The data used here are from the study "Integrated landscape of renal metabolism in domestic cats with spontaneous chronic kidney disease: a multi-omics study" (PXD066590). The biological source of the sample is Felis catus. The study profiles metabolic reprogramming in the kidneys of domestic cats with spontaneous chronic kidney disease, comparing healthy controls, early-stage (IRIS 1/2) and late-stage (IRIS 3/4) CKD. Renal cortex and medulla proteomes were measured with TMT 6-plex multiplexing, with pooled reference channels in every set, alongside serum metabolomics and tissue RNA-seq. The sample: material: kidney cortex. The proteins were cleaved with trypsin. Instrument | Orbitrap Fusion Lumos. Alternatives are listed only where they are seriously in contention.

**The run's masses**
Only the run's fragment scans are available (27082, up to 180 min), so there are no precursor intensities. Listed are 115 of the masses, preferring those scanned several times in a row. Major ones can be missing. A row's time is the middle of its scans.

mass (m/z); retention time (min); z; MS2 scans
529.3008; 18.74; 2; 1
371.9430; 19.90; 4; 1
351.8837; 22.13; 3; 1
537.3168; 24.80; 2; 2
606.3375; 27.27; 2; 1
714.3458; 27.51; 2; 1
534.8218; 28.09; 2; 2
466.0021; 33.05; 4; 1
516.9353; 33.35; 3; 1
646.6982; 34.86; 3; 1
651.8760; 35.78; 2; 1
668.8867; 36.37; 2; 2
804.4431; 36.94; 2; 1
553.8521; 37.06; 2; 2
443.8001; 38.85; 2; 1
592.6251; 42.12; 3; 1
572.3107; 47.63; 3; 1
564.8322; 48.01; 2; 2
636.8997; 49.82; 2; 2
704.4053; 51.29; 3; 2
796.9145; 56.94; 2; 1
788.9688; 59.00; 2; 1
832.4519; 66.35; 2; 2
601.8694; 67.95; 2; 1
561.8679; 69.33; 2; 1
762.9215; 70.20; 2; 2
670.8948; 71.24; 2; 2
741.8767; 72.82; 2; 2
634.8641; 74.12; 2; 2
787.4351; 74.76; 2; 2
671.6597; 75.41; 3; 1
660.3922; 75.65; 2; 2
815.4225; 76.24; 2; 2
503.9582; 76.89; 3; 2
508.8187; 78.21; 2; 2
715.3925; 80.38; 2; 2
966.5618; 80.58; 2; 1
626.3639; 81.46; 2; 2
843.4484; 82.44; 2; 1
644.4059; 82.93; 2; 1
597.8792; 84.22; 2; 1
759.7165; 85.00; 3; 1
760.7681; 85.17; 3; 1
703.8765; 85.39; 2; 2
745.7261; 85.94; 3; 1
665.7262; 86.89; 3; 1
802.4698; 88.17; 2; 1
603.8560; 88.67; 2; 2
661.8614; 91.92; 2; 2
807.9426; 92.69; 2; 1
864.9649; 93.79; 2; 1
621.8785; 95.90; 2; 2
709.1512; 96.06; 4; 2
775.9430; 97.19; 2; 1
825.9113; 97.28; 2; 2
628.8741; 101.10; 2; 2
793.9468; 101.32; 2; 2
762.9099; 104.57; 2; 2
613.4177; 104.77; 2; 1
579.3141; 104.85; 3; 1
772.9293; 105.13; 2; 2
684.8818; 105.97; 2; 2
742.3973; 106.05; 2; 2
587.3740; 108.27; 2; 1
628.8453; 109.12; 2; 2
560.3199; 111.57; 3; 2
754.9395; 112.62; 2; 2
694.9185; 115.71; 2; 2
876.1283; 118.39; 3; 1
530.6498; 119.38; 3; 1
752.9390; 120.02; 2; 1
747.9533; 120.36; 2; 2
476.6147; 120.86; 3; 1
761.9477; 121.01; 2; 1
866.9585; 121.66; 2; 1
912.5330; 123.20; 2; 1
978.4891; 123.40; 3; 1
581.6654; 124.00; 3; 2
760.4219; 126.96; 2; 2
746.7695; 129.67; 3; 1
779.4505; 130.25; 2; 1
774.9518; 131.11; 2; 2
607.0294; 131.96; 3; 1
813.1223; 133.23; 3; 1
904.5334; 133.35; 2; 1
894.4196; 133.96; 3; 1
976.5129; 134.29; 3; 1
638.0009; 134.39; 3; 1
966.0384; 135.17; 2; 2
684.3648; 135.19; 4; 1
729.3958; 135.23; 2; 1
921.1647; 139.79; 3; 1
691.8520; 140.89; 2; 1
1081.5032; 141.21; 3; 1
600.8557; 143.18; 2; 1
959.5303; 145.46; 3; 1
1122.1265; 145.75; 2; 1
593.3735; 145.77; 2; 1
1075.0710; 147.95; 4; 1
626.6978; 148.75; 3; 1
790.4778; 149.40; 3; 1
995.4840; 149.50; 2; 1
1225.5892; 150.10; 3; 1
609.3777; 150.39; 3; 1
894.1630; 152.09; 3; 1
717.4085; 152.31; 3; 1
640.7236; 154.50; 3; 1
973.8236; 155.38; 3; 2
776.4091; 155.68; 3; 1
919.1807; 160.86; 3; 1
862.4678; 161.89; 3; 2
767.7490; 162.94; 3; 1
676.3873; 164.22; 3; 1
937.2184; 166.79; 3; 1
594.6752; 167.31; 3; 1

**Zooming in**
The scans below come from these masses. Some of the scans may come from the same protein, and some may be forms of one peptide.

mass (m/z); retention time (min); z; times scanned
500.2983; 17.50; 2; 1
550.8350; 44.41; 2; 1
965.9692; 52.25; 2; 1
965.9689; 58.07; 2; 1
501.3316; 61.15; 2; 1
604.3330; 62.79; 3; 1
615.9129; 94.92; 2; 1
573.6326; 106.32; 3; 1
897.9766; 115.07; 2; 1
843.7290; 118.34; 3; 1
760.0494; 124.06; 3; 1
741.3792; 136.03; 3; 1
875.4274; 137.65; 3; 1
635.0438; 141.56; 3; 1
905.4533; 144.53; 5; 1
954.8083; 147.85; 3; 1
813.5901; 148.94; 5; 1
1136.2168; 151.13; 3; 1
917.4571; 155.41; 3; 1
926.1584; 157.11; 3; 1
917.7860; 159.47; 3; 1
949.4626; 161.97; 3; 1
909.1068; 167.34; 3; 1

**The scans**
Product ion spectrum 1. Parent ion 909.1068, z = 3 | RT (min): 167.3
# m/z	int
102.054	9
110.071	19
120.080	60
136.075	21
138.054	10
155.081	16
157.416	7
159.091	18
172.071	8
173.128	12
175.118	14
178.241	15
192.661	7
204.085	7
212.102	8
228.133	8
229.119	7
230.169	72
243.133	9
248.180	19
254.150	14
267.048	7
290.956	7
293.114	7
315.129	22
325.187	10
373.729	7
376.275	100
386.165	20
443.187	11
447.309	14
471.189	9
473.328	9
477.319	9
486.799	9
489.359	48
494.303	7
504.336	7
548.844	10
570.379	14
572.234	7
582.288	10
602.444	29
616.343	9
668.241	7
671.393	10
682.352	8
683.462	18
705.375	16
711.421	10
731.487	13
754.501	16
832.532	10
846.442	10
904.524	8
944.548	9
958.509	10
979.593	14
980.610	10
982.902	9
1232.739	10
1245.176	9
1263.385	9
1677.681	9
Peaks accounted for: 376.275 -> y1 +K(tmt), 489.359 -> y2 +I, 602.444 -> y3 +L, 731.487 -> y4 +E, 832.532 -> y5 +T, 979.593 -> y6 +F, 1232.739 -> y9 +PGV, 315.129 -> b3 +(ac)-TGN, 386.165 -> b4 +A, 443.187 -> b5 +G, 572.234 -> b6 +E, 254.150 -> internal PGV, 102.054 -> Imm-E, 120.080 -> Imm-F, 159.091 -> Imm-W, 230.169 -> whole tag
Peptide candidates:
- (ac)-TGNAGEWC(cam)LMESDPGVFTELIK(tmt) - 99%
Protein: Ubiquitin carboxyl-terminal hydrolase (UCHL5, A0ABI7Y4R4)

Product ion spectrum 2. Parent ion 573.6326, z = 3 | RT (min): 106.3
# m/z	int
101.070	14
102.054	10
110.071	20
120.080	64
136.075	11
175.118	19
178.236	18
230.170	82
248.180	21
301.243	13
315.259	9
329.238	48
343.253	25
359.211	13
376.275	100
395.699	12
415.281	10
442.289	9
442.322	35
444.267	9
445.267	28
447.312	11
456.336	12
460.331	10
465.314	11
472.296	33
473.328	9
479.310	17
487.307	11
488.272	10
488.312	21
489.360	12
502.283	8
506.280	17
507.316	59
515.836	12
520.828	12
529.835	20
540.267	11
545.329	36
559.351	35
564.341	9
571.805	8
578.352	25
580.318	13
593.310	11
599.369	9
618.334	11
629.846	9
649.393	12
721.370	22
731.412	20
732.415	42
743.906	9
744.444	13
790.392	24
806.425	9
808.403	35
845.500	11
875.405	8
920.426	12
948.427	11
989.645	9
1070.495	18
Peaks accounted for: 376.275 -> y1 +K(tmt), 507.316 -> y2 +M, 578.352 -> y3 +A, 649.393 -> y4 +A, 359.211 -> b1 +(tmt)-E, 506.280 -> b2 +F, 593.310 -> b3 +S, 721.370 -> b4 +Q, 808.403 -> b5 +S, 1070.495 -> b7 +FD, 488.272 -> b2-H2O, 790.392 -> b5-H2O, 101.070 -> Imm-Q, 102.054 -> Imm-E, 120.080 -> Imm-F, 230.170 -> whole tag
Peptide candidates:
- (tmt)-EFSQSFDAAMK(tmt) - 99%
Protein: Ubiquitin carboxyl-terminal hydrolase (UCHL5, A0ABI7Y4R4)

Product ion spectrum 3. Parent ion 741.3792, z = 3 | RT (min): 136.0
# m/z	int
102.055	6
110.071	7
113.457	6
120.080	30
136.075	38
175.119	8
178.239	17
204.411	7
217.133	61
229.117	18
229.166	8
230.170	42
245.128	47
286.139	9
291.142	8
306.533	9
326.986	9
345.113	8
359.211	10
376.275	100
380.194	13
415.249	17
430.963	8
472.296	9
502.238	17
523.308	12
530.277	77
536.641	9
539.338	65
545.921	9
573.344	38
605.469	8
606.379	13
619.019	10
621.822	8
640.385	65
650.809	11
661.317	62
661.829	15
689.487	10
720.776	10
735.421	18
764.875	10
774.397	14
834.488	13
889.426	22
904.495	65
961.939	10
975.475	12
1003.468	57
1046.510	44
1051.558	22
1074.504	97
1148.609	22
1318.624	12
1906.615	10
Peaks accounted for: 376.275 -> y1 +K(tmt), 539.338 -> y2 +Y, 640.385 -> y3 +T, 904.495 -> y5 +YT, 1051.558 -> y6 +F, 1148.609 -> y7 +P, 415.249 -> b2 +(tmt)-GQ, 530.277 -> b3 +N(deam), 661.317 -> b4 +M, 774.397 -> b5 +L, 889.426 -> b6 +D, 1003.468 -> b8 +GG, 1074.504 -> b9 +A, 1318.624 -> b11 +PF, 975.475 -> a8, 1046.510 -> a9, 217.133 -> internal PF-CO, 229.117 -> internal LD, 245.128 -> internal PF, 286.139 -> internal LDG, 120.080 -> Imm-F, 136.075 -> Imm-Y, 230.170 -> whole tag
Peptide candidates:
- (tmt)-GQN(deam)MLDGGAPFYTTYK(tmt) - 99%
Protein: Alpha-methylacyl-CoA racemase (SLC45A2, A0ABI7Y157)

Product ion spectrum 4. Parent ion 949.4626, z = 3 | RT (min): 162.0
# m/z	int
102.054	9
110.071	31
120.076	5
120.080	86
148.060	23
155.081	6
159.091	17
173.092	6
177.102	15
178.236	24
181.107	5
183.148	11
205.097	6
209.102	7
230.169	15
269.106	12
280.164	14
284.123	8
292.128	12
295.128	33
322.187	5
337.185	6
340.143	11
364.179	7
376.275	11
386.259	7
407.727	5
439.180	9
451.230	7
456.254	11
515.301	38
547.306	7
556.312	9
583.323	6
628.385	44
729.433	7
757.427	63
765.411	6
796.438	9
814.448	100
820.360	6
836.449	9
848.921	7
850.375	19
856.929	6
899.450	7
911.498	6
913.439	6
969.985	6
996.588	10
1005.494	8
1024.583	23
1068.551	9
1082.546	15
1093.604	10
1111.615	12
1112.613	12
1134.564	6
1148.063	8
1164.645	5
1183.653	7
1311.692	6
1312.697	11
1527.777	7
Peaks accounted for: 148.060 -> y1 +E, 295.128 -> y2 +F, 439.180 -> y4 +SG, 820.360 -> y7 +HMI, 386.259 -> b2 +(tmt)-GV, 515.301 -> b3 +E, 628.385 -> b4 +I, 757.427 -> b5 +E, 814.448 -> b6 +G, 911.498 -> b7 +P, 1024.583 -> b8 +L, 1111.615 -> b9 +S, 1311.692 -> b11 +AE, 1527.777 -> b13 +TN(deam), 1082.546 -> b18++, 1148.063 -> b19++ +M, 796.438 -> b6-H2O, 1093.604 -> b9-H2O, 1164.645 -> b10-H2O, 729.433 -> a5, 996.588 -> a8, 155.081 -> internal GP, 177.102 -> internal GF-CO, 181.107 -> internal AH-CO, 205.097 -> internal GF, 209.102 -> internal AH, 269.106 -> internal HM, 284.123 -> internal EGP, 292.128 -> internal SGF, 322.187 -> internal IAH, 340.143 -> internal AHM, 451.230 -> internal EIAH, 102.054 -> Imm-E, 110.071 -> Imm-H, 120.080 -> Imm-F, 159.091 -> Imm-W, 230.169 -> whole tag, 1112.613 -> b9 isotope
Peptide candidates:
- (tmt)-GVEIEGPLSAETN(deam)WEIAHMISGFE - 90%
Protein: Proteasome subunit beta (PSMB4, A0ABI7Z798)

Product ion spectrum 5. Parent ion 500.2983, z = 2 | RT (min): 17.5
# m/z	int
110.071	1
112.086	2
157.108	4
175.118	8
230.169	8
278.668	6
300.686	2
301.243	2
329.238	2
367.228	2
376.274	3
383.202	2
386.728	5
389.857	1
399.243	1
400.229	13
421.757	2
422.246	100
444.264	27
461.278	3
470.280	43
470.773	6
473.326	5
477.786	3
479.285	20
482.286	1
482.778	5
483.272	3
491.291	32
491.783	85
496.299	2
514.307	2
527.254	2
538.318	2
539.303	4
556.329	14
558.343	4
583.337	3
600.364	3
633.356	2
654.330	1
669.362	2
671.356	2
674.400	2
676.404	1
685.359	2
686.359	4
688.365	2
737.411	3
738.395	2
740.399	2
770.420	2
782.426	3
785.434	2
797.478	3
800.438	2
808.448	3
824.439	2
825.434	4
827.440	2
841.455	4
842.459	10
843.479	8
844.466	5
Peaks accounted for: 175.118 -> y1 +R, 400.229 -> y4 +PGA, 556.329 -> y5 +R, 278.668 -> y5++, 671.356 -> y6 +D, 329.238 -> b1 +(tmt)-V, 444.264 -> b2 +D, 600.364 -> b3 +R, 157.108 -> y1-H2O, 383.202 -> y4-NH3, 539.303 -> y5-NH3, 654.330 -> y6-NH3, 583.337 -> b3-NH3, 737.411 -> b5-NH3, 808.448 -> b6-NH3, 301.243 -> a1, 491.291 -> p-H2O++, 491.783 -> p-NH3++, 112.086 -> Imm-R-NH3, 230.169 -> whole tag
Peptide candidates:
- (tmt)-VDRPGAR - 95%
Protein: Alpha-methylacyl-CoA racemase (SLC45A2, A0ABI7Y157)

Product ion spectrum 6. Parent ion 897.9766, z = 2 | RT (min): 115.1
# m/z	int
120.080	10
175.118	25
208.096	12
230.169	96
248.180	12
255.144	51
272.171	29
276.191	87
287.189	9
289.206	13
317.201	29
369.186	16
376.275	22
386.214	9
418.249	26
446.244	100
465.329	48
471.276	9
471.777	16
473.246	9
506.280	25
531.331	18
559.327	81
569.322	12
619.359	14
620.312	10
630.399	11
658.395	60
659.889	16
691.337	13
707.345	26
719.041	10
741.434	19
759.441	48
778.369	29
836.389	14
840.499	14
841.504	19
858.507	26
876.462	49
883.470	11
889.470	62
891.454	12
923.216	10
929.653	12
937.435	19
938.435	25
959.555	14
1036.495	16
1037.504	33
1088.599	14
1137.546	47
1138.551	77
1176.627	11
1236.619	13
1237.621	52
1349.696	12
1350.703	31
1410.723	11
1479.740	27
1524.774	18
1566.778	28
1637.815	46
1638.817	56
Peaks accounted for: 175.118 -> y1 +R, 272.171 -> y2 +P, 386.214 -> y3 +N, 473.246 -> y4 +S, 620.312 -> y5 +F, 707.345 -> y6 +S, 836.389 -> y7 +E, 937.435 -> y8 +T, 1036.495 -> y9 +V, 1137.546 -> y10 +T, 1236.619 -> y11 +V, 1349.696 -> y12 +L, 317.201 -> b1 +(tmt)-S, 446.244 -> b2 +E, 559.327 -> b3 +L, 658.395 -> b4 +V, 759.441 -> b5 +T, 858.507 -> b6 +V, 959.555 -> b7 +T, 1088.599 -> b8 +E, 255.144 -> y2-NH3, 369.186 -> y3-NH3, 741.434 -> b5-H2O, 840.499 -> b6-H2O, 289.206 -> a1, 418.249 -> a2, 531.331 -> a3, 630.399 -> a4, 120.080 -> Imm-F, 230.169 -> whole tag
Peptide candidates:
- (tmt)-SELVTVTESFSNPR - 99%
Protein: Platelet endothelial cell adhesion molecule (PECAM1, A0ABI7ZV61)

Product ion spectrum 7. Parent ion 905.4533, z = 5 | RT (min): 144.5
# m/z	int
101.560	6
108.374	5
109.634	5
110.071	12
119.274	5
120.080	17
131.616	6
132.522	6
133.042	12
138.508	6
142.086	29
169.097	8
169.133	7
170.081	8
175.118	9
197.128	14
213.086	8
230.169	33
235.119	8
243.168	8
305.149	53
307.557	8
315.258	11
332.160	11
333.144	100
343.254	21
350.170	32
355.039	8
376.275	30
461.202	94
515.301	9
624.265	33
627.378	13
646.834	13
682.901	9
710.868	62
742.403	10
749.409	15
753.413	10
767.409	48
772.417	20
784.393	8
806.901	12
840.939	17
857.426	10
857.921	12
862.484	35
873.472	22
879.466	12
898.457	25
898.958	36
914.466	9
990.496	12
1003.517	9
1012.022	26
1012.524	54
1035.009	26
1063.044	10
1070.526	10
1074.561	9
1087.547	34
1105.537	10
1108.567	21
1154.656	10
Peaks accounted for: 376.275 -> y1 +K(tmt), 627.378 -> y3 +HN, 742.403 -> y4 +D, 879.466 -> y5 +H, 1108.567 -> y7 +TQ, 806.901 -> y11++, 857.426 -> y12++ +T, 1012.022 -> y15++ +PVL, 646.834 -> b6++, 710.868 -> b7++ +Q, 767.409 -> b8++ +I, 840.939 -> b9++ +F, 898.457 -> b10++ +D, 1035.009 -> b13++ +GTD, 1070.526 -> b14++ +A, 990.496 -> y6-NH3, 1003.517 -> y15-NH3++, 110.071 -> Imm-H, 120.080 -> Imm-F, 133.042 -> Imm-C(cam), 230.169 -> whole tag, 857.921 -> y12++ isotope, 898.958 -> b10++ isotope, 1012.524 -> y15++ isotope
Peptide candidates:
- (tmt)-TK(tmt)EEWC(cam)QIFDGTDAC(cam)VTPVLTFEEVTQHDHNK(tmt) as its M+1 isotope - 90%
Protein: Alpha-methylacyl-CoA racemase (SLC45A2, A0ABI7Y157)

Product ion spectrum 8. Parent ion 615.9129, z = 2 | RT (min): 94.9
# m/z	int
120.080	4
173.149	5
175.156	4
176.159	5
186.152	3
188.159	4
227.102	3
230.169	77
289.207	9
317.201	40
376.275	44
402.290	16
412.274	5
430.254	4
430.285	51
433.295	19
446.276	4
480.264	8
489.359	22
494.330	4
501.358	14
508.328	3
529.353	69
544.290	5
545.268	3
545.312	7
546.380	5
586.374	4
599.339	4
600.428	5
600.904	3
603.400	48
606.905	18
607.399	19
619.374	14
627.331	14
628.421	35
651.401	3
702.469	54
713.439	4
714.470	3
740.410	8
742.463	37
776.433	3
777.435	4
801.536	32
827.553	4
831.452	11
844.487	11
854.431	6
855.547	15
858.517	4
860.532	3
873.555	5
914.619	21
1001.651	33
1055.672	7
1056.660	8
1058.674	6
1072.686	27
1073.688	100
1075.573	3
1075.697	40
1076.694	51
Peaks accounted for: 376.275 -> y1 +K(tmt), 489.359 -> y2 +L, 603.400 -> y3 +N, 702.469 -> y4 +V, 801.536 -> y5 +V, 914.619 -> y6 +L, 317.201 -> b1 +(tmt)-S, 430.285 -> b2 +L, 529.353 -> b3 +V, 628.421 -> b4 +V, 742.463 -> b5 +N, 855.547 -> b6 +L, 586.374 -> y3-NH3, 412.274 -> b2-H2O, 289.207 -> a1, 402.290 -> a2, 501.358 -> a3, 600.428 -> a4, 714.470 -> a5, 827.553 -> a6, 606.905 -> p-H2O++, 607.399 -> p-NH3++, 230.169 -> whole tag
Peptide candidates:
- (tmt)-SLVVNLK(tmt) - 98%
Protein: Alpha-methylacyl-CoA racemase (SLC45A2, A0ABI7Y157)

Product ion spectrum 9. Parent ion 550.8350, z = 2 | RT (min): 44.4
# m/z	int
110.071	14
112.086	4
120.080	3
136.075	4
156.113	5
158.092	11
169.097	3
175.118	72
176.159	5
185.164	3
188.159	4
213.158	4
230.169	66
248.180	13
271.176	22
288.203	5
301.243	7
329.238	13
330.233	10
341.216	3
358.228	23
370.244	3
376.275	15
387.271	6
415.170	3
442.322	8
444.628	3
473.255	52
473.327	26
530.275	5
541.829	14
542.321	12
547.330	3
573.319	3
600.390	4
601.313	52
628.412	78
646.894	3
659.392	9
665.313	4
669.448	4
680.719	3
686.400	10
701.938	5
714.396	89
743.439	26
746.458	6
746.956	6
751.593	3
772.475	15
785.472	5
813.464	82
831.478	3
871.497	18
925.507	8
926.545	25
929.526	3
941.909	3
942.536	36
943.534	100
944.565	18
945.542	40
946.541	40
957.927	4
Peaks accounted for: 175.118 -> y1 +R, 288.203 -> y2 +L, 387.271 -> y3 +V, 628.412 -> y6 +GAL, 743.439 -> y7 +D, 358.228 -> b1 +(tmt)-Q, 473.255 -> b2 +D, 530.275 -> b3 +G, 601.313 -> b4 +A, 714.396 -> b5 +L, 813.464 -> b6 +V, 926.545 -> b7 +L, 158.092 -> y1-NH3, 271.176 -> y2-NH3, 370.244 -> y3-NH3, 330.233 -> a1, 573.319 -> a4, 686.400 -> a5, 785.472 -> a6, 541.829 -> p-H2O++, 542.321 -> p-NH3++, 185.164 -> internal LV-CO, 213.158 -> internal LV, 341.216 -> internal GALV, 112.086 -> Imm-R-NH3, 230.169 -> whole tag
Peptide candidates:
- (tmt)-QDGALVLR - 99%
Protein: Alpha-methylacyl-CoA racemase (SLC45A2, A0ABI7Y157)

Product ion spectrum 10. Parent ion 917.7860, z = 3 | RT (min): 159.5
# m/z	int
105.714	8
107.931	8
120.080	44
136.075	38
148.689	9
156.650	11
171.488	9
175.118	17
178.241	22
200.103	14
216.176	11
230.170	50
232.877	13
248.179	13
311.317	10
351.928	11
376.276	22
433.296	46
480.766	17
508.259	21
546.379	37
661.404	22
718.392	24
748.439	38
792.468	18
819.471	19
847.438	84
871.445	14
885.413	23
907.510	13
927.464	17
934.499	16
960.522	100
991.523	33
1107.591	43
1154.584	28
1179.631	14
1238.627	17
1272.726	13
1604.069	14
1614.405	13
Peaks accounted for: 376.276 -> y1 +K(tmt), 433.296 -> y2 +G, 546.379 -> y3 +L, 661.404 -> y4 +D, 748.439 -> y5 +S, 819.471 -> y6 +A, 934.499 -> y7 +N(deam), 991.523 -> y8 +G, 1154.584 -> y9 +Y, 508.259 -> b2 +(tmt)-DY, 718.392 -> b4 +PL, 847.438 -> b5 +E, 960.522 -> b6 +L, 1107.591 -> b7 +F, 1238.627 -> b8 +M, 200.103 -> internal AQ, 120.080 -> Imm-F, 136.075 -> Imm-Y, 230.170 -> whole tag
Peptide candidates:
- (tmt)-DYPLELFMAQC(cam)YGN(deam)ASDLGK(tmt) - 99%
Protein: 2-oxoisovalerate dehydrogenase subunit alpha (TMEM91, A0ABI7XAC1)

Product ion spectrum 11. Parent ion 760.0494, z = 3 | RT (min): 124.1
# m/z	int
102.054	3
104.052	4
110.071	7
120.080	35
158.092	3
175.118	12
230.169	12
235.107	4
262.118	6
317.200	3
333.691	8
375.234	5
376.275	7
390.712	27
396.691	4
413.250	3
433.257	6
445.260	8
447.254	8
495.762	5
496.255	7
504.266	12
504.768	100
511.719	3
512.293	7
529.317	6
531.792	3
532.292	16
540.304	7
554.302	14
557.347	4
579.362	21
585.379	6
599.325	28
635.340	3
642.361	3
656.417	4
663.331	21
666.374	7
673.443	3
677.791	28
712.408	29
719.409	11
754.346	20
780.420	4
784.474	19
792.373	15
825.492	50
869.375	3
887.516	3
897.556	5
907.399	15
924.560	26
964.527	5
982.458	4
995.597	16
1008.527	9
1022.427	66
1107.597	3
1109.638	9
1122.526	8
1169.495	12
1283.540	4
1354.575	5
Peaks accounted for: 175.118 -> y1 +R, 375.234 -> y3 +TV, 512.293 -> y4 +H, 599.325 -> y5 +S, 712.408 -> y6 +L, 825.492 -> y7 +L, 413.250 -> y7++, 924.560 -> y8 +V, 995.597 -> y9 +A, 1109.638 -> y10 +N, 317.200 -> b1 +(tmt)-S, 445.260 -> b2 +Q, 532.292 -> b3 +S, 663.331 -> b4 +M, 792.373 -> b5 +E, 907.399 -> b6 +D, 1022.427 -> b7 +D, 1169.495 -> b8 +F, 1283.540 -> b9 +N, 1354.575 -> b10 +A, 158.092 -> y1-NH3, 635.340 -> a4, 262.118 -> internal FN, 102.054 -> Imm-E, 104.052 -> Imm-M, 110.071 -> Imm-H, 120.080 -> Imm-F, 230.169 -> whole tag
Peptide candidates:
- (tmt)-SQSMEDDFNAVLLSHTVR - 99%
Protein: Secreted phosphoprotein 1 (SPP1, A0ABI7YLQ3)

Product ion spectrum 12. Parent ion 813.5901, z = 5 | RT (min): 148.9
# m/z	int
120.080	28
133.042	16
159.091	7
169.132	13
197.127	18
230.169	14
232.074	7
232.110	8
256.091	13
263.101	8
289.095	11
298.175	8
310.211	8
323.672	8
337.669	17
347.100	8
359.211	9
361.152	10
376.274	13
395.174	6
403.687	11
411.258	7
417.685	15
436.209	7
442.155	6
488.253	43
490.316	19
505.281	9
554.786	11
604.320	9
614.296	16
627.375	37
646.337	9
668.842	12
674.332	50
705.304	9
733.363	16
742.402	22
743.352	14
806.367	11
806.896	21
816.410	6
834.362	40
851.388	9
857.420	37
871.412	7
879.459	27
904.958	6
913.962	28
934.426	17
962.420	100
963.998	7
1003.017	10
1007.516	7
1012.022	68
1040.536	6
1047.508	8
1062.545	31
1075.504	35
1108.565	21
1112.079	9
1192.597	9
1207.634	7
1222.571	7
Peaks accounted for: 376.274 -> y1 +K(tmt), 490.316 -> y2 +N, 627.375 -> y3 +H, 742.402 -> y4 +D, 879.459 -> y5 +H, 1007.516 -> y6 +Q, 1108.565 -> y7 +T, 554.786 -> y7++, 1207.634 -> y8 +V, 604.320 -> y8++, 668.842 -> y9++ +E, 733.363 -> y10++ +E, 806.896 -> y11++ +F, 857.420 -> y12++ +T, 913.962 -> y13++ +L, 1012.022 -> y15++ +PV, 1062.545 -> y16++ +T, 1112.079 -> y17++ +V, 359.211 -> b1 +(tmt)-E, 488.253 -> b2 +E, 674.332 -> b3 +W, 834.362 -> b4 +C(cam), 962.420 -> b5 +Q, 1075.504 -> b6 +I, 1222.571 -> b7 +F, 904.958 -> y13-H2O++, 1003.017 -> y15-H2O++, 646.337 -> a3, 806.367 -> a4, 934.426 -> a5, 1047.508 -> a6, 169.132 -> internal PV-CO, 197.127 -> internal PV, 232.074 -> internal AC(cam), 263.101 -> internal FD, 289.095 -> internal C(cam)Q, 298.175 -> internal VTP, 310.211 -> internal PVL, 347.100 -> internal DAC(cam), 361.152 -> internal C(cam)VT, 411.258 -> internal TPVL, 120.080 -> Imm-F, 133.042 -> Imm-C(cam), 159.091 -> Imm-W, 230.169 -> whole tag
Peptide candidates:
- (tmt)-EEWC(cam)QIFDGTDAC(cam)VTPVLTFEEVTQHDHNK(tmt) - 99%
Protein: Alpha-methylacyl-CoA racemase (SLC45A2, A0ABI7Y157)

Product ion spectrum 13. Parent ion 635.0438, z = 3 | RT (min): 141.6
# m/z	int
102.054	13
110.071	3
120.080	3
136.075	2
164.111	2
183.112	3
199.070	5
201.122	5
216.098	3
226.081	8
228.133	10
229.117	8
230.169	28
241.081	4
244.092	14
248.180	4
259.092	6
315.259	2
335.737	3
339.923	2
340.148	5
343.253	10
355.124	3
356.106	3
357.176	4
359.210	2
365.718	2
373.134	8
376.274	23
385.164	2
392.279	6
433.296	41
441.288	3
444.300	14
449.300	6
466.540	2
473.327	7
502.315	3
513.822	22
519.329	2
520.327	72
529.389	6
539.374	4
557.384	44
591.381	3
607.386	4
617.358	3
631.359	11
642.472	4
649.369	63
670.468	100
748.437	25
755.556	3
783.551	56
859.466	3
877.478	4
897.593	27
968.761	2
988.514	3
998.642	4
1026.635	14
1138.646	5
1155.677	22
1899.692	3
Peaks accounted for: 376.274 -> y1 +K(tmt), 433.296 -> y2 +G, 520.327 -> y3 +S, 649.369 -> y4 +E, 748.437 -> y5 +V, 877.478 -> y6 +E, 343.253 -> b1 +(tmt)-L, 444.300 -> b2 +T, 557.384 -> b3 +I, 670.468 -> b4 +L, 783.551 -> b5 +L, 897.593 -> b6 +N, 1026.635 -> b7 +E, 1155.677 -> b8 +E, 502.315 -> y3-H2O, 631.359 -> y4-H2O, 365.718 -> y5-H2O++, 859.466 -> y6-H2O, 988.514 -> y7-H2O, 539.374 -> b3-H2O, 1138.646 -> b8-NH3, 315.259 -> a1, 529.389 -> a3, 642.472 -> a4, 755.556 -> a5, 998.642 -> a7, 201.122 -> internal EV-CO, 216.098 -> internal NE-CO, 226.081 -> internal NE-H2O, 228.133 -> internal LN, 229.117 -> internal EV, 241.081 -> internal EE-H2O, 244.092 -> internal NE, 259.092 -> internal EE, 355.124 -> internal NEE-H2O, 357.176 -> internal LNE, 373.134 -> internal NEE, 102.054 -> Imm-E, 230.169 -> whole tag
Peptide candidates:
- (tmt)-LTILLNEEVESGK(tmt) - 99%
Protein: Platelet endothelial cell adhesion molecule (PECAM1, A0ABI7ZV61)

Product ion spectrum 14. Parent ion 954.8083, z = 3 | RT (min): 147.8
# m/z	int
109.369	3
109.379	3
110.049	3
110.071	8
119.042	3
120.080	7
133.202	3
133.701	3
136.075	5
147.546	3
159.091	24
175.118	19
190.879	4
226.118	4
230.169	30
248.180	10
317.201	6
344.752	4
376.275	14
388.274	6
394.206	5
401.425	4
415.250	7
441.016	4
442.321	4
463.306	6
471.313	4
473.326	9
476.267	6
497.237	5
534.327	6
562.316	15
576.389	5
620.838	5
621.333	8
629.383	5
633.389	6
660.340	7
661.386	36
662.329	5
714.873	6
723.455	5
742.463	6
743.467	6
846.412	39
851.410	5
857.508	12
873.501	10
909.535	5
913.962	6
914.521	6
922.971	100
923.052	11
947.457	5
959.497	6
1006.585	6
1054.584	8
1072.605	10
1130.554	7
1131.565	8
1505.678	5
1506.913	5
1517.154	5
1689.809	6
Peaks accounted for: 175.118 -> y1 +R, 476.267 -> y4 +AMV, 662.329 -> y6 +GE, 846.412 -> y8 +PS, 959.497 -> y9 +L, 1130.554 -> y11 +GN, 1505.678 -> y14 +EMD, 415.250 -> b2 +(tmt)-GQ, 562.316 -> b3 +F, 661.386 -> b4 +V, 857.508 -> b6 +PV, 914.521 -> b7 +G, 1072.605 -> b9 +GT, 1054.584 -> b9-H2O, 534.327 -> a3, 633.389 -> a4, 120.080 -> Imm-F, 159.091 -> Imm-W, 230.169 -> whole tag, 1131.565 -> y11 isotope
Peptide candidates:
- (tmt)-GQFVPVGGTWVEMDGNLPSGEAMVR - 99%
Protein: Glycoside hydrolase family 38 central domain-containing protein (MAN2C1, A0ABI7ZX74)

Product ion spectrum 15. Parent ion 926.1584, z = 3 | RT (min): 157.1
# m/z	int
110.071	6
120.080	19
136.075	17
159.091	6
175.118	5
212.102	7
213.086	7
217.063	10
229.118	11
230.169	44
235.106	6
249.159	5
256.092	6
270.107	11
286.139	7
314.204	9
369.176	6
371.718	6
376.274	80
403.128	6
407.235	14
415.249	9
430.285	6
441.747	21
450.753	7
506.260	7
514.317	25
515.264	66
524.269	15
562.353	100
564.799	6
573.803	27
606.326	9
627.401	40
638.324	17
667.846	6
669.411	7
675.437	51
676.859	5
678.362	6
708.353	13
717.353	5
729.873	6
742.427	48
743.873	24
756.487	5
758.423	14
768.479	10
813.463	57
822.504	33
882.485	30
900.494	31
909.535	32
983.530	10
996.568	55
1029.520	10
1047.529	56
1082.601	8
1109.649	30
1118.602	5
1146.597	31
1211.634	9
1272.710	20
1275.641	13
Peaks accounted for: 376.274 -> y1 +K(tmt), 562.353 -> y2 +W, 675.437 -> y3 +L, 822.504 -> y4 +F, 909.535 -> y5 +S, 996.568 -> y6 +S, 1109.649 -> y7 +L, 1272.710 -> y8 +Y, 415.249 -> b2 +(tmt)-GQ, 514.317 -> b3 +V, 627.401 -> b4 +I, 742.427 -> b5 +D, 813.463 -> b6 +A, 900.494 -> b7 +S, 1047.529 -> b8 +M(ox), 1146.597 -> b9 +V, 1275.641 -> b10 +E, 882.485 -> b7-H2O, 983.530 -> b8-CH4SO, 1029.520 -> b8-H2O, 1082.601 -> b9-CH4SO, 1118.602 -> a9, 229.118 -> internal ID, 235.106 -> internal AY, 286.139 -> internal VEG, 120.080 -> Imm-F, 136.075 -> Imm-Y, 159.091 -> Imm-W, 230.169 -> whole tag
Peptide candidates:
- (tmt)-GQVIDASM(ox)VEGTAYLSSFLWK(tmt) - 99%
Protein: Alpha-methylacyl-CoA racemase (SLC45A2, A0ABI7Y157)

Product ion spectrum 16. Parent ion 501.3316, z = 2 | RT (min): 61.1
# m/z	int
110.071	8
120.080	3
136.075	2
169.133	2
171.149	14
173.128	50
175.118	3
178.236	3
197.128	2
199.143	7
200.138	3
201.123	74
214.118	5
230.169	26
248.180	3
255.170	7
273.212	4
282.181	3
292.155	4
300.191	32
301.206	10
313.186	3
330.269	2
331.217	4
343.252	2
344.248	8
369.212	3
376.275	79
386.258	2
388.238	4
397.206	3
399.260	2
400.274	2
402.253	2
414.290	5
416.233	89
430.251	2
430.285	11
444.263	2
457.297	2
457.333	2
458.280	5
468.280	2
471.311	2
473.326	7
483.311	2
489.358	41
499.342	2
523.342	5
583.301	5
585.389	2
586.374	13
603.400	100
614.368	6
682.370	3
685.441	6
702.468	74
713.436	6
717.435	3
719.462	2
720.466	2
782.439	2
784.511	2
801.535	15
Compared with scan 8, this peptide measures about 229.16 Da lighter. The peaks in common include that scan's y1, y2, y3, y4 and y5. Shifted by that mass: that scan's b2 to 201.123, b3 to 300.191, b4 to 399.260.
Peaks accounted for: 376.275 -> y1 +K(tmt), 489.358 -> y2 +L, 603.400 -> y3 +N, 702.468 -> y4 +V, 801.535 -> y5 +V, 201.123 -> b2 +SL, 300.191 -> b3 +V, 399.260 -> b4 +V, 585.389 -> y3-H2O, 586.374 -> y3-NH3, 685.441 -> y4-NH3, 784.511 -> y5-NH3, 282.181 -> b3-H2O, 173.128 -> a2, 171.149 -> internal VV-CO, 199.143 -> internal VV, 214.118 -> internal VN, 313.186 -> internal VVN, 230.169 -> whole tag
Peptide candidates:
- SLVVNLK(tmt) - 98%
Protein: Alpha-methylacyl-CoA racemase (SLC45A2, A0ABI7Y157)

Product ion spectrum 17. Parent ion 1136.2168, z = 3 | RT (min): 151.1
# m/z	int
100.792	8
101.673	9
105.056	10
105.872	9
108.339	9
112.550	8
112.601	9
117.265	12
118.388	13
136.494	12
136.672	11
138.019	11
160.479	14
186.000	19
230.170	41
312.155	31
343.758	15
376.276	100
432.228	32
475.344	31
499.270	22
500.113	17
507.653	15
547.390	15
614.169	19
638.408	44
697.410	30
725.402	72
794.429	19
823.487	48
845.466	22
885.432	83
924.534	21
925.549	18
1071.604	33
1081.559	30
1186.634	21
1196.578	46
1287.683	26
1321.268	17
Peaks accounted for: 376.276 -> y1 +K(tmt), 475.344 -> y2 +V, 638.408 -> y3 +Y, 823.487 -> y5 +GQ, 924.534 -> y6 +T, 1071.604 -> y7 +F, 1186.634 -> y8 +D, 1287.683 -> y9 +T, 432.228 -> b2 +(tmt)-DS, 725.402 -> b5 +PPV, 885.432 -> b6 +C(cam), 1081.559 -> b8 +PV, 1196.578 -> b9 +D, 697.410 -> a5, 312.155 -> internal PVD, 230.170 -> whole tag
Peptide candidates:
- (tmt)-DSPPVC(cam)PVDASGC(cam)FTAEVTDFTGQYVK(tmt) as its M+1 isotope - 99%
Protein: isoleucine--tRNA ligase (IARS1, A0ABI7X2A0)

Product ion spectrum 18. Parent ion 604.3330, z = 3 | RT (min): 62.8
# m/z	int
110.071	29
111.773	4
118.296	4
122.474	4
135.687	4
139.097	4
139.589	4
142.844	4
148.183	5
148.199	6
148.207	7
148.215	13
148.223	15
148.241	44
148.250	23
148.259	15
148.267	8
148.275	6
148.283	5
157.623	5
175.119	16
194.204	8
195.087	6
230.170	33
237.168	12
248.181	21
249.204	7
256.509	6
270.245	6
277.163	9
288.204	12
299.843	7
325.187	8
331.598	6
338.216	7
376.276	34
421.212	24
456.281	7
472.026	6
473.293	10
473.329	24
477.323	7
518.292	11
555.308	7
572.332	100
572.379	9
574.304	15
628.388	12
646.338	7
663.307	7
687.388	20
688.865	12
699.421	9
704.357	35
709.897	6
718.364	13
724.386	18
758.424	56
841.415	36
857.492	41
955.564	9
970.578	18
Peaks accounted for: 175.119 -> y1 +R, 288.204 -> y2 +I, 518.292 -> y4 +TE, 704.357 -> y6 +GE, 841.415 -> y7 +H, 421.212 -> y7++, 574.304 -> b3 +(tmt)-NTE, 687.388 -> b4 +L, 758.424 -> b5 +A, 857.492 -> b6 +V, 970.578 -> b7 +L, 688.865 -> b11-H2O++, 110.071 -> Imm-H, 230.170 -> whole tag
Peptide candidates:
- (tmt)-NTELAVLHGETEIR - 99%
Protein: isoleucine--tRNA ligase (IARS1, A0ABI7X2A0)

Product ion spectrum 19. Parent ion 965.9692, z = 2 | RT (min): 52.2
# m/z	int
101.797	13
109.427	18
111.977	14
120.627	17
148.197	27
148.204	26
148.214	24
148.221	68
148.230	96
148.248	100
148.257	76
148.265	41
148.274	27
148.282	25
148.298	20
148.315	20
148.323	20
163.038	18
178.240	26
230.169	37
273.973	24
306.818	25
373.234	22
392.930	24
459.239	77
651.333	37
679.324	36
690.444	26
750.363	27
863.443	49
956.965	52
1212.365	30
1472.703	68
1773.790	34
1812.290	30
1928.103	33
Peaks accounted for: 1472.703 -> y13, 459.239 -> b2 +(tmt)-NN(deam), 679.324 -> b4 +GY, 750.363 -> b5 +A, 863.443 -> b6 +I, 651.333 -> a4, 956.965 -> p-H2O++, 230.169 -> whole tag
Peptide candidates:
- (tmt)-NN(deam)GYAISTPTSEQYR - 65%
- other - 35%
Protein: 2-oxoisovalerate dehydrogenase subunit alpha (TMEM91, A0ABI7XAC1), if the peptide is right

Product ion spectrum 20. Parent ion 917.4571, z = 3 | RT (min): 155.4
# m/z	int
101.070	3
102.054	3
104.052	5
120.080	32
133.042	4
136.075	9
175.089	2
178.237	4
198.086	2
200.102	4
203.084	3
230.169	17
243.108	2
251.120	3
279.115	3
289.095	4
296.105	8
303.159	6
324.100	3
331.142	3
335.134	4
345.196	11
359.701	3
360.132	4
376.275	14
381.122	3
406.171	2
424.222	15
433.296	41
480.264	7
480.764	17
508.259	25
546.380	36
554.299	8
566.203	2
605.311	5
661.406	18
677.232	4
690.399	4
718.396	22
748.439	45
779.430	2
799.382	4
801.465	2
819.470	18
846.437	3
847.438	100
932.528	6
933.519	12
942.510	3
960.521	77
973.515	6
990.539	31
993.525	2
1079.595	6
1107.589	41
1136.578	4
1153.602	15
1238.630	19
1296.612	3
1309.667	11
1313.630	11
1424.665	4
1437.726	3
Relative to scan 10, this peptide measures about 0.99 Da lighter. The peaks in common include scan 10's b7, b8, y1, y2, y3, y4, y5 and y6. Shifted by that mass: scan 10's y7 to 933.519, y8 to 990.539, y9 to 1153.602.
Peaks accounted for: 376.275 -> y1 +K(tmt), 433.296 -> y2 +G, 546.380 -> y3 +L, 661.406 -> y4 +D, 748.439 -> y5 +S, 819.470 -> y6 +A, 933.519 -> y7 +N, 990.539 -> y8 +G, 1153.602 -> y9 +Y, 1313.630 -> y10 +C(cam), 345.196 -> b1 +(tmt)-D, 508.259 -> b2 +Y, 605.311 -> b3 +P, 718.396 -> b4 +L, 847.438 -> b5 +E, 960.521 -> b6 +L, 1107.589 -> b7 +F, 1238.630 -> b8 +M, 1309.667 -> b9 +A, 1437.726 -> b10 +Q, 801.465 -> y6-H2O, 973.515 -> y8-NH3, 1136.578 -> y9-NH3, 1296.612 -> y10-NH3, 1424.665 -> y11-NH3, 942.510 -> b6-H2O, 480.264 -> a2, 690.399 -> a4, 932.528 -> a6, 1079.595 -> a7, 175.089 -> internal MA-CO, 200.102 -> internal AQ, 203.084 -> internal MA, 243.108 -> internal GNA, 251.120 -> internal FM-CO, 279.115 -> internal FM, 289.095 -> internal QC(cam), 296.105 -> internal C(cam)Y-CO, 324.100 -> internal C(cam)Y, 331.142 -> internal MAQ, 335.134 -> internal YGN, 360.132 -> internal AQC(cam), 381.122 -> internal C(cam)YG, 406.171 -> internal YGNA, 101.070 -> Imm-Q, 102.054 -> Imm-E, 104.052 -> Imm-M, 120.080 -> Imm-F, 133.042 -> Imm-C(cam), 136.075 -> Imm-Y, 230.169 -> whole tag
Peptide candidates:
- (tmt)-DYPLELFMAQC(cam)YGNASDLGK(tmt) - 99%
Protein: 2-oxoisovalerate dehydrogenase subunit alpha (TMEM91, A0ABI7XAC1)

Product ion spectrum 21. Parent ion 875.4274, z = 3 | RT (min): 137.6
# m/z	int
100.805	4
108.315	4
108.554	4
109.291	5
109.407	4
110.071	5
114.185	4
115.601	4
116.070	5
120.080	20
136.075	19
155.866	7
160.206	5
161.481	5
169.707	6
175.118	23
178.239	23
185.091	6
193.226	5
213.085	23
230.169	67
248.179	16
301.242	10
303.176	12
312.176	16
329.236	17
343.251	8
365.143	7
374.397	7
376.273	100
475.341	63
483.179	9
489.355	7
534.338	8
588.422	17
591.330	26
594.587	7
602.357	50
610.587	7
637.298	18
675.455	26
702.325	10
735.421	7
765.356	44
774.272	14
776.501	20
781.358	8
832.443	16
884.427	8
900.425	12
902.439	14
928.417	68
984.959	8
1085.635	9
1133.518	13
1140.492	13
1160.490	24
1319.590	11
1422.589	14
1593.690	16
Peaks accounted for: 376.273 -> y1 +K(tmt), 475.341 -> y2 +V, 588.422 -> y3 +L, 675.455 -> y4 +S, 776.501 -> y5 +T, 637.298 -> b3 +(tmt)-YED, 765.356 -> b4 +Q, 928.417 -> b5 +Y, 1140.492 -> b7 +PD, 900.425 -> a5, 185.091 -> internal PD-CO, 213.085 -> internal PD, 120.080 -> Imm-F, 136.075 -> Imm-Y, 230.169 -> whole tag
Peptide candidates:
- (tmt)-YEDQYPDSTEEDFTSLVK(tmt) - 99%
Protein: Secreted phosphoprotein 1 (SPP1, A0ABI7YLQ3)
Apparently also in the isolation window: (tmt)-VFDYSEYWEGAR [z=2] - 175.118 -> y1, 303.176 -> y3, 591.330 -> b3, 781.358 -> y6, 1160.490 -> y9, 1422.589 -> y11

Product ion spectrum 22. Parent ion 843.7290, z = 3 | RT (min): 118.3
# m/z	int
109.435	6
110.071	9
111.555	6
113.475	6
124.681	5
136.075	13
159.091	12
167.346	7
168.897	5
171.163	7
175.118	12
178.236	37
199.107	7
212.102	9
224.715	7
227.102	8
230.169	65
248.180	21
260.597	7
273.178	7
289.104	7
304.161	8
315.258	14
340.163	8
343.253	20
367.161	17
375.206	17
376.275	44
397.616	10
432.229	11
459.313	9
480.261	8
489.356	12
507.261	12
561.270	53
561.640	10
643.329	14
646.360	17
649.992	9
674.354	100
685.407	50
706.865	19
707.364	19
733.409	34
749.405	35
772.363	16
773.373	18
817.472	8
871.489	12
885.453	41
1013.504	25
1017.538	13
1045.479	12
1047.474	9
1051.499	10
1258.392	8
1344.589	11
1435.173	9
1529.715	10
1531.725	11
Peaks accounted for: 376.275 -> y1 +K(tmt), 749.405 -> y4 +PEM(ox), 375.206 -> y4++, 432.229 -> b2 +(tmt)-SD, 561.270 -> b3 +E, 674.354 -> b4 +L, 885.453 -> b6 +PN, 1013.504 -> b7 +Q, 459.313 -> y2-CH4SO, 685.407 -> y4-CH4SO, 871.489 -> y5-CH4SO, 646.360 -> a4, 340.163 -> internal PNQ, 159.091 -> Imm-W, 230.169 -> whole tag
Peptide candidates:
- (tmt)-SDELPNQMSM(ox)TDWPEM(ox)K(tmt) - 45%
- (tmt)-SDELPNQM(ox)SMTDWPEM(ox)K(tmt) - 40%
The peaks do not settle the modification site.
Protein: Alpha-methylacyl-CoA racemase (SLC45A2, A0ABI7Y157)

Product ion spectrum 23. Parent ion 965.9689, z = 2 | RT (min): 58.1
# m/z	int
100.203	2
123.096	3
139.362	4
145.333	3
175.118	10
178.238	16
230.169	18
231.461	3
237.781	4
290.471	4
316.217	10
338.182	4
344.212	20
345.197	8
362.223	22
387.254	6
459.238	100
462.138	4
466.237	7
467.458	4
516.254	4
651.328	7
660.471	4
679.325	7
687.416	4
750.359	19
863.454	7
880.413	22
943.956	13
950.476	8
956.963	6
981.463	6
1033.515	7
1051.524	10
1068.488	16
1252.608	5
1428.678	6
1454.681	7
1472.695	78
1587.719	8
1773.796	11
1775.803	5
Peaks accounted for: 175.118 -> y1 +R, 338.182 -> y2 +Y, 466.237 -> y3 +Q, 880.413 -> y7, 981.463 -> y8 +T, 1068.488 -> y9 +S, 1252.608 -> y11 +AI, 1472.695 -> y13 +GY, 1587.719 -> y14 +N(deam), 344.212 -> b1 +(tmt)-N, 459.238 -> b2 +N(deam), 516.254 -> b3 +G, 679.325 -> b4 +Y, 750.359 -> b5 +A, 863.454 -> b6 +I, 950.476 -> b7 +S, 1051.524 -> b8 +T, 1454.681 -> y13-H2O, 1033.515 -> b8-H2O, 316.217 -> a1, 651.328 -> a4, 956.963 -> p-H2O++, 230.169 -> whole tag
Peptide candidates:
- (tmt)-NN(deam)GYAISTPTSEQYR - 99%
Protein: 2-oxoisovalerate dehydrogenase subunit alpha (TMEM91, A0ABI7XAC1)

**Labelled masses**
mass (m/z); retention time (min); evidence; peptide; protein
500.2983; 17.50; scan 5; (tmt)-VDRPGAR; SLC45A2
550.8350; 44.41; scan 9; (tmt)-QDGALVLR; SLC45A2
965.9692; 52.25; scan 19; (tmt)-NN(deam)GYAISTPTSEQYR (uncertain); TMEM91, if the peptide is right
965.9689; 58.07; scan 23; (tmt)-NN(deam)GYAISTPTSEQYR; TMEM91
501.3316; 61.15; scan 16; SLVVNLK(tmt); SLC45A2
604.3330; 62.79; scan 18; (tmt)-NTELAVLHGETEIR; IARS1
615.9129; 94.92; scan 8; (tmt)-SLVVNLK(tmt); SLC45A2
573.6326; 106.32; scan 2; (tmt)-EFSQSFDAAMK(tmt); UCHL5
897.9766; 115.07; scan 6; (tmt)-SELVTVTESFSNPR; PECAM1
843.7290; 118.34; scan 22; (tmt)-SDELPNQMSM(ox)TDWPEM(ox)K(tmt) (site uncertain); SLC45A2
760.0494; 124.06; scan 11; (tmt)-SQSMEDDFNAVLLSHTVR; SPP1
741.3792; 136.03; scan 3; (tmt)-GQN(deam)MLDGGAPFYTTYK(tmt); SLC45A2
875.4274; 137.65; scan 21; (tmt)-YEDQYPDSTEEDFTSLVK(tmt); SPP1
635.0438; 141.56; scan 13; (tmt)-LTILLNEEVESGK(tmt); PECAM1
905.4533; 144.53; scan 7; (tmt)-TK(tmt)EEWC(cam)QIFDGTDAC(cam)VTPVLTFEEVTQHDHNK(tmt) as its M+1 isotope; SLC45A2
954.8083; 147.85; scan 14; (tmt)-GQFVPVGGTWVEMDGNLPSGEAMVR; MAN2C1
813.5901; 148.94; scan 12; (tmt)-EEWC(cam)QIFDGTDAC(cam)VTPVLTFEEVTQHDHNK(tmt); SLC45A2
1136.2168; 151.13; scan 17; (tmt)-DSPPVC(cam)PVDASGC(cam)FTAEVTDFTGQYVK(tmt) as its M+1 isotope; IARS1
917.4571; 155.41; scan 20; (tmt)-DYPLELFMAQC(cam)YGNASDLGK(tmt); TMEM91
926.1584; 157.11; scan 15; (tmt)-GQVIDASM(ox)VEGTAYLSSFLWK(tmt); SLC45A2
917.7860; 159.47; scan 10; (tmt)-DYPLELFMAQC(cam)YGN(deam)ASDLGK(tmt); TMEM91
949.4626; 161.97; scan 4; (tmt)-GVEIEGPLSAETN(deam)WEIAHMISGFE; PSMB4
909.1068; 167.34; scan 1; (ac)-TGNAGEWC(cam)LMESDPGVFTELIK(tmt); UCHL5

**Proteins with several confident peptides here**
- Scans 1 and 2: 2 peptides of Ubiquitin carboxyl-terminal hydrolase (UCHL5, A0ABI7Y4R4). These scans cover residues 14-35 and 128-138 of its 341 residues.
- Scans 3, 5, 7, 8, 9, 12, 15, 16 and 22: 8 peptides of Alpha-methylacyl-CoA racemase (SLC45A2, A0ABI7Y157). These scans cover residues 34-40, 52-58, 60-67, 177-197, 209-224, 252-268 and 279-310 of its 362 residues.
- Scans 6 and 13: 2 peptides of Platelet endothelial cell adhesion molecule (PECAM1, A0ABI7ZV61). These scans cover residues 224-237 and 505-517 of its 764 residues.
- Scans 10, 20 and 23: 2 peptides of 2-oxoisovalerate dehydrogenase subunit alpha (TMEM91, A0ABI7XAC1). These scans cover residues 267-286 and 365-379 of its 544 residues. Scan 19 may belong here too.
- Scans 11 and 21: 2 peptides of Secreted phosphoprotein 1 (SPP1, A0ABI7YLQ3). These scans cover residues 162-197 of its 299 residues.
- Scans 17 and 18: 2 peptides of isoleucine--tRNA ligase (IARS1, A0ABI7X2A0). These scans cover residues 385-411 and 1166-1179 of its 1302 residues.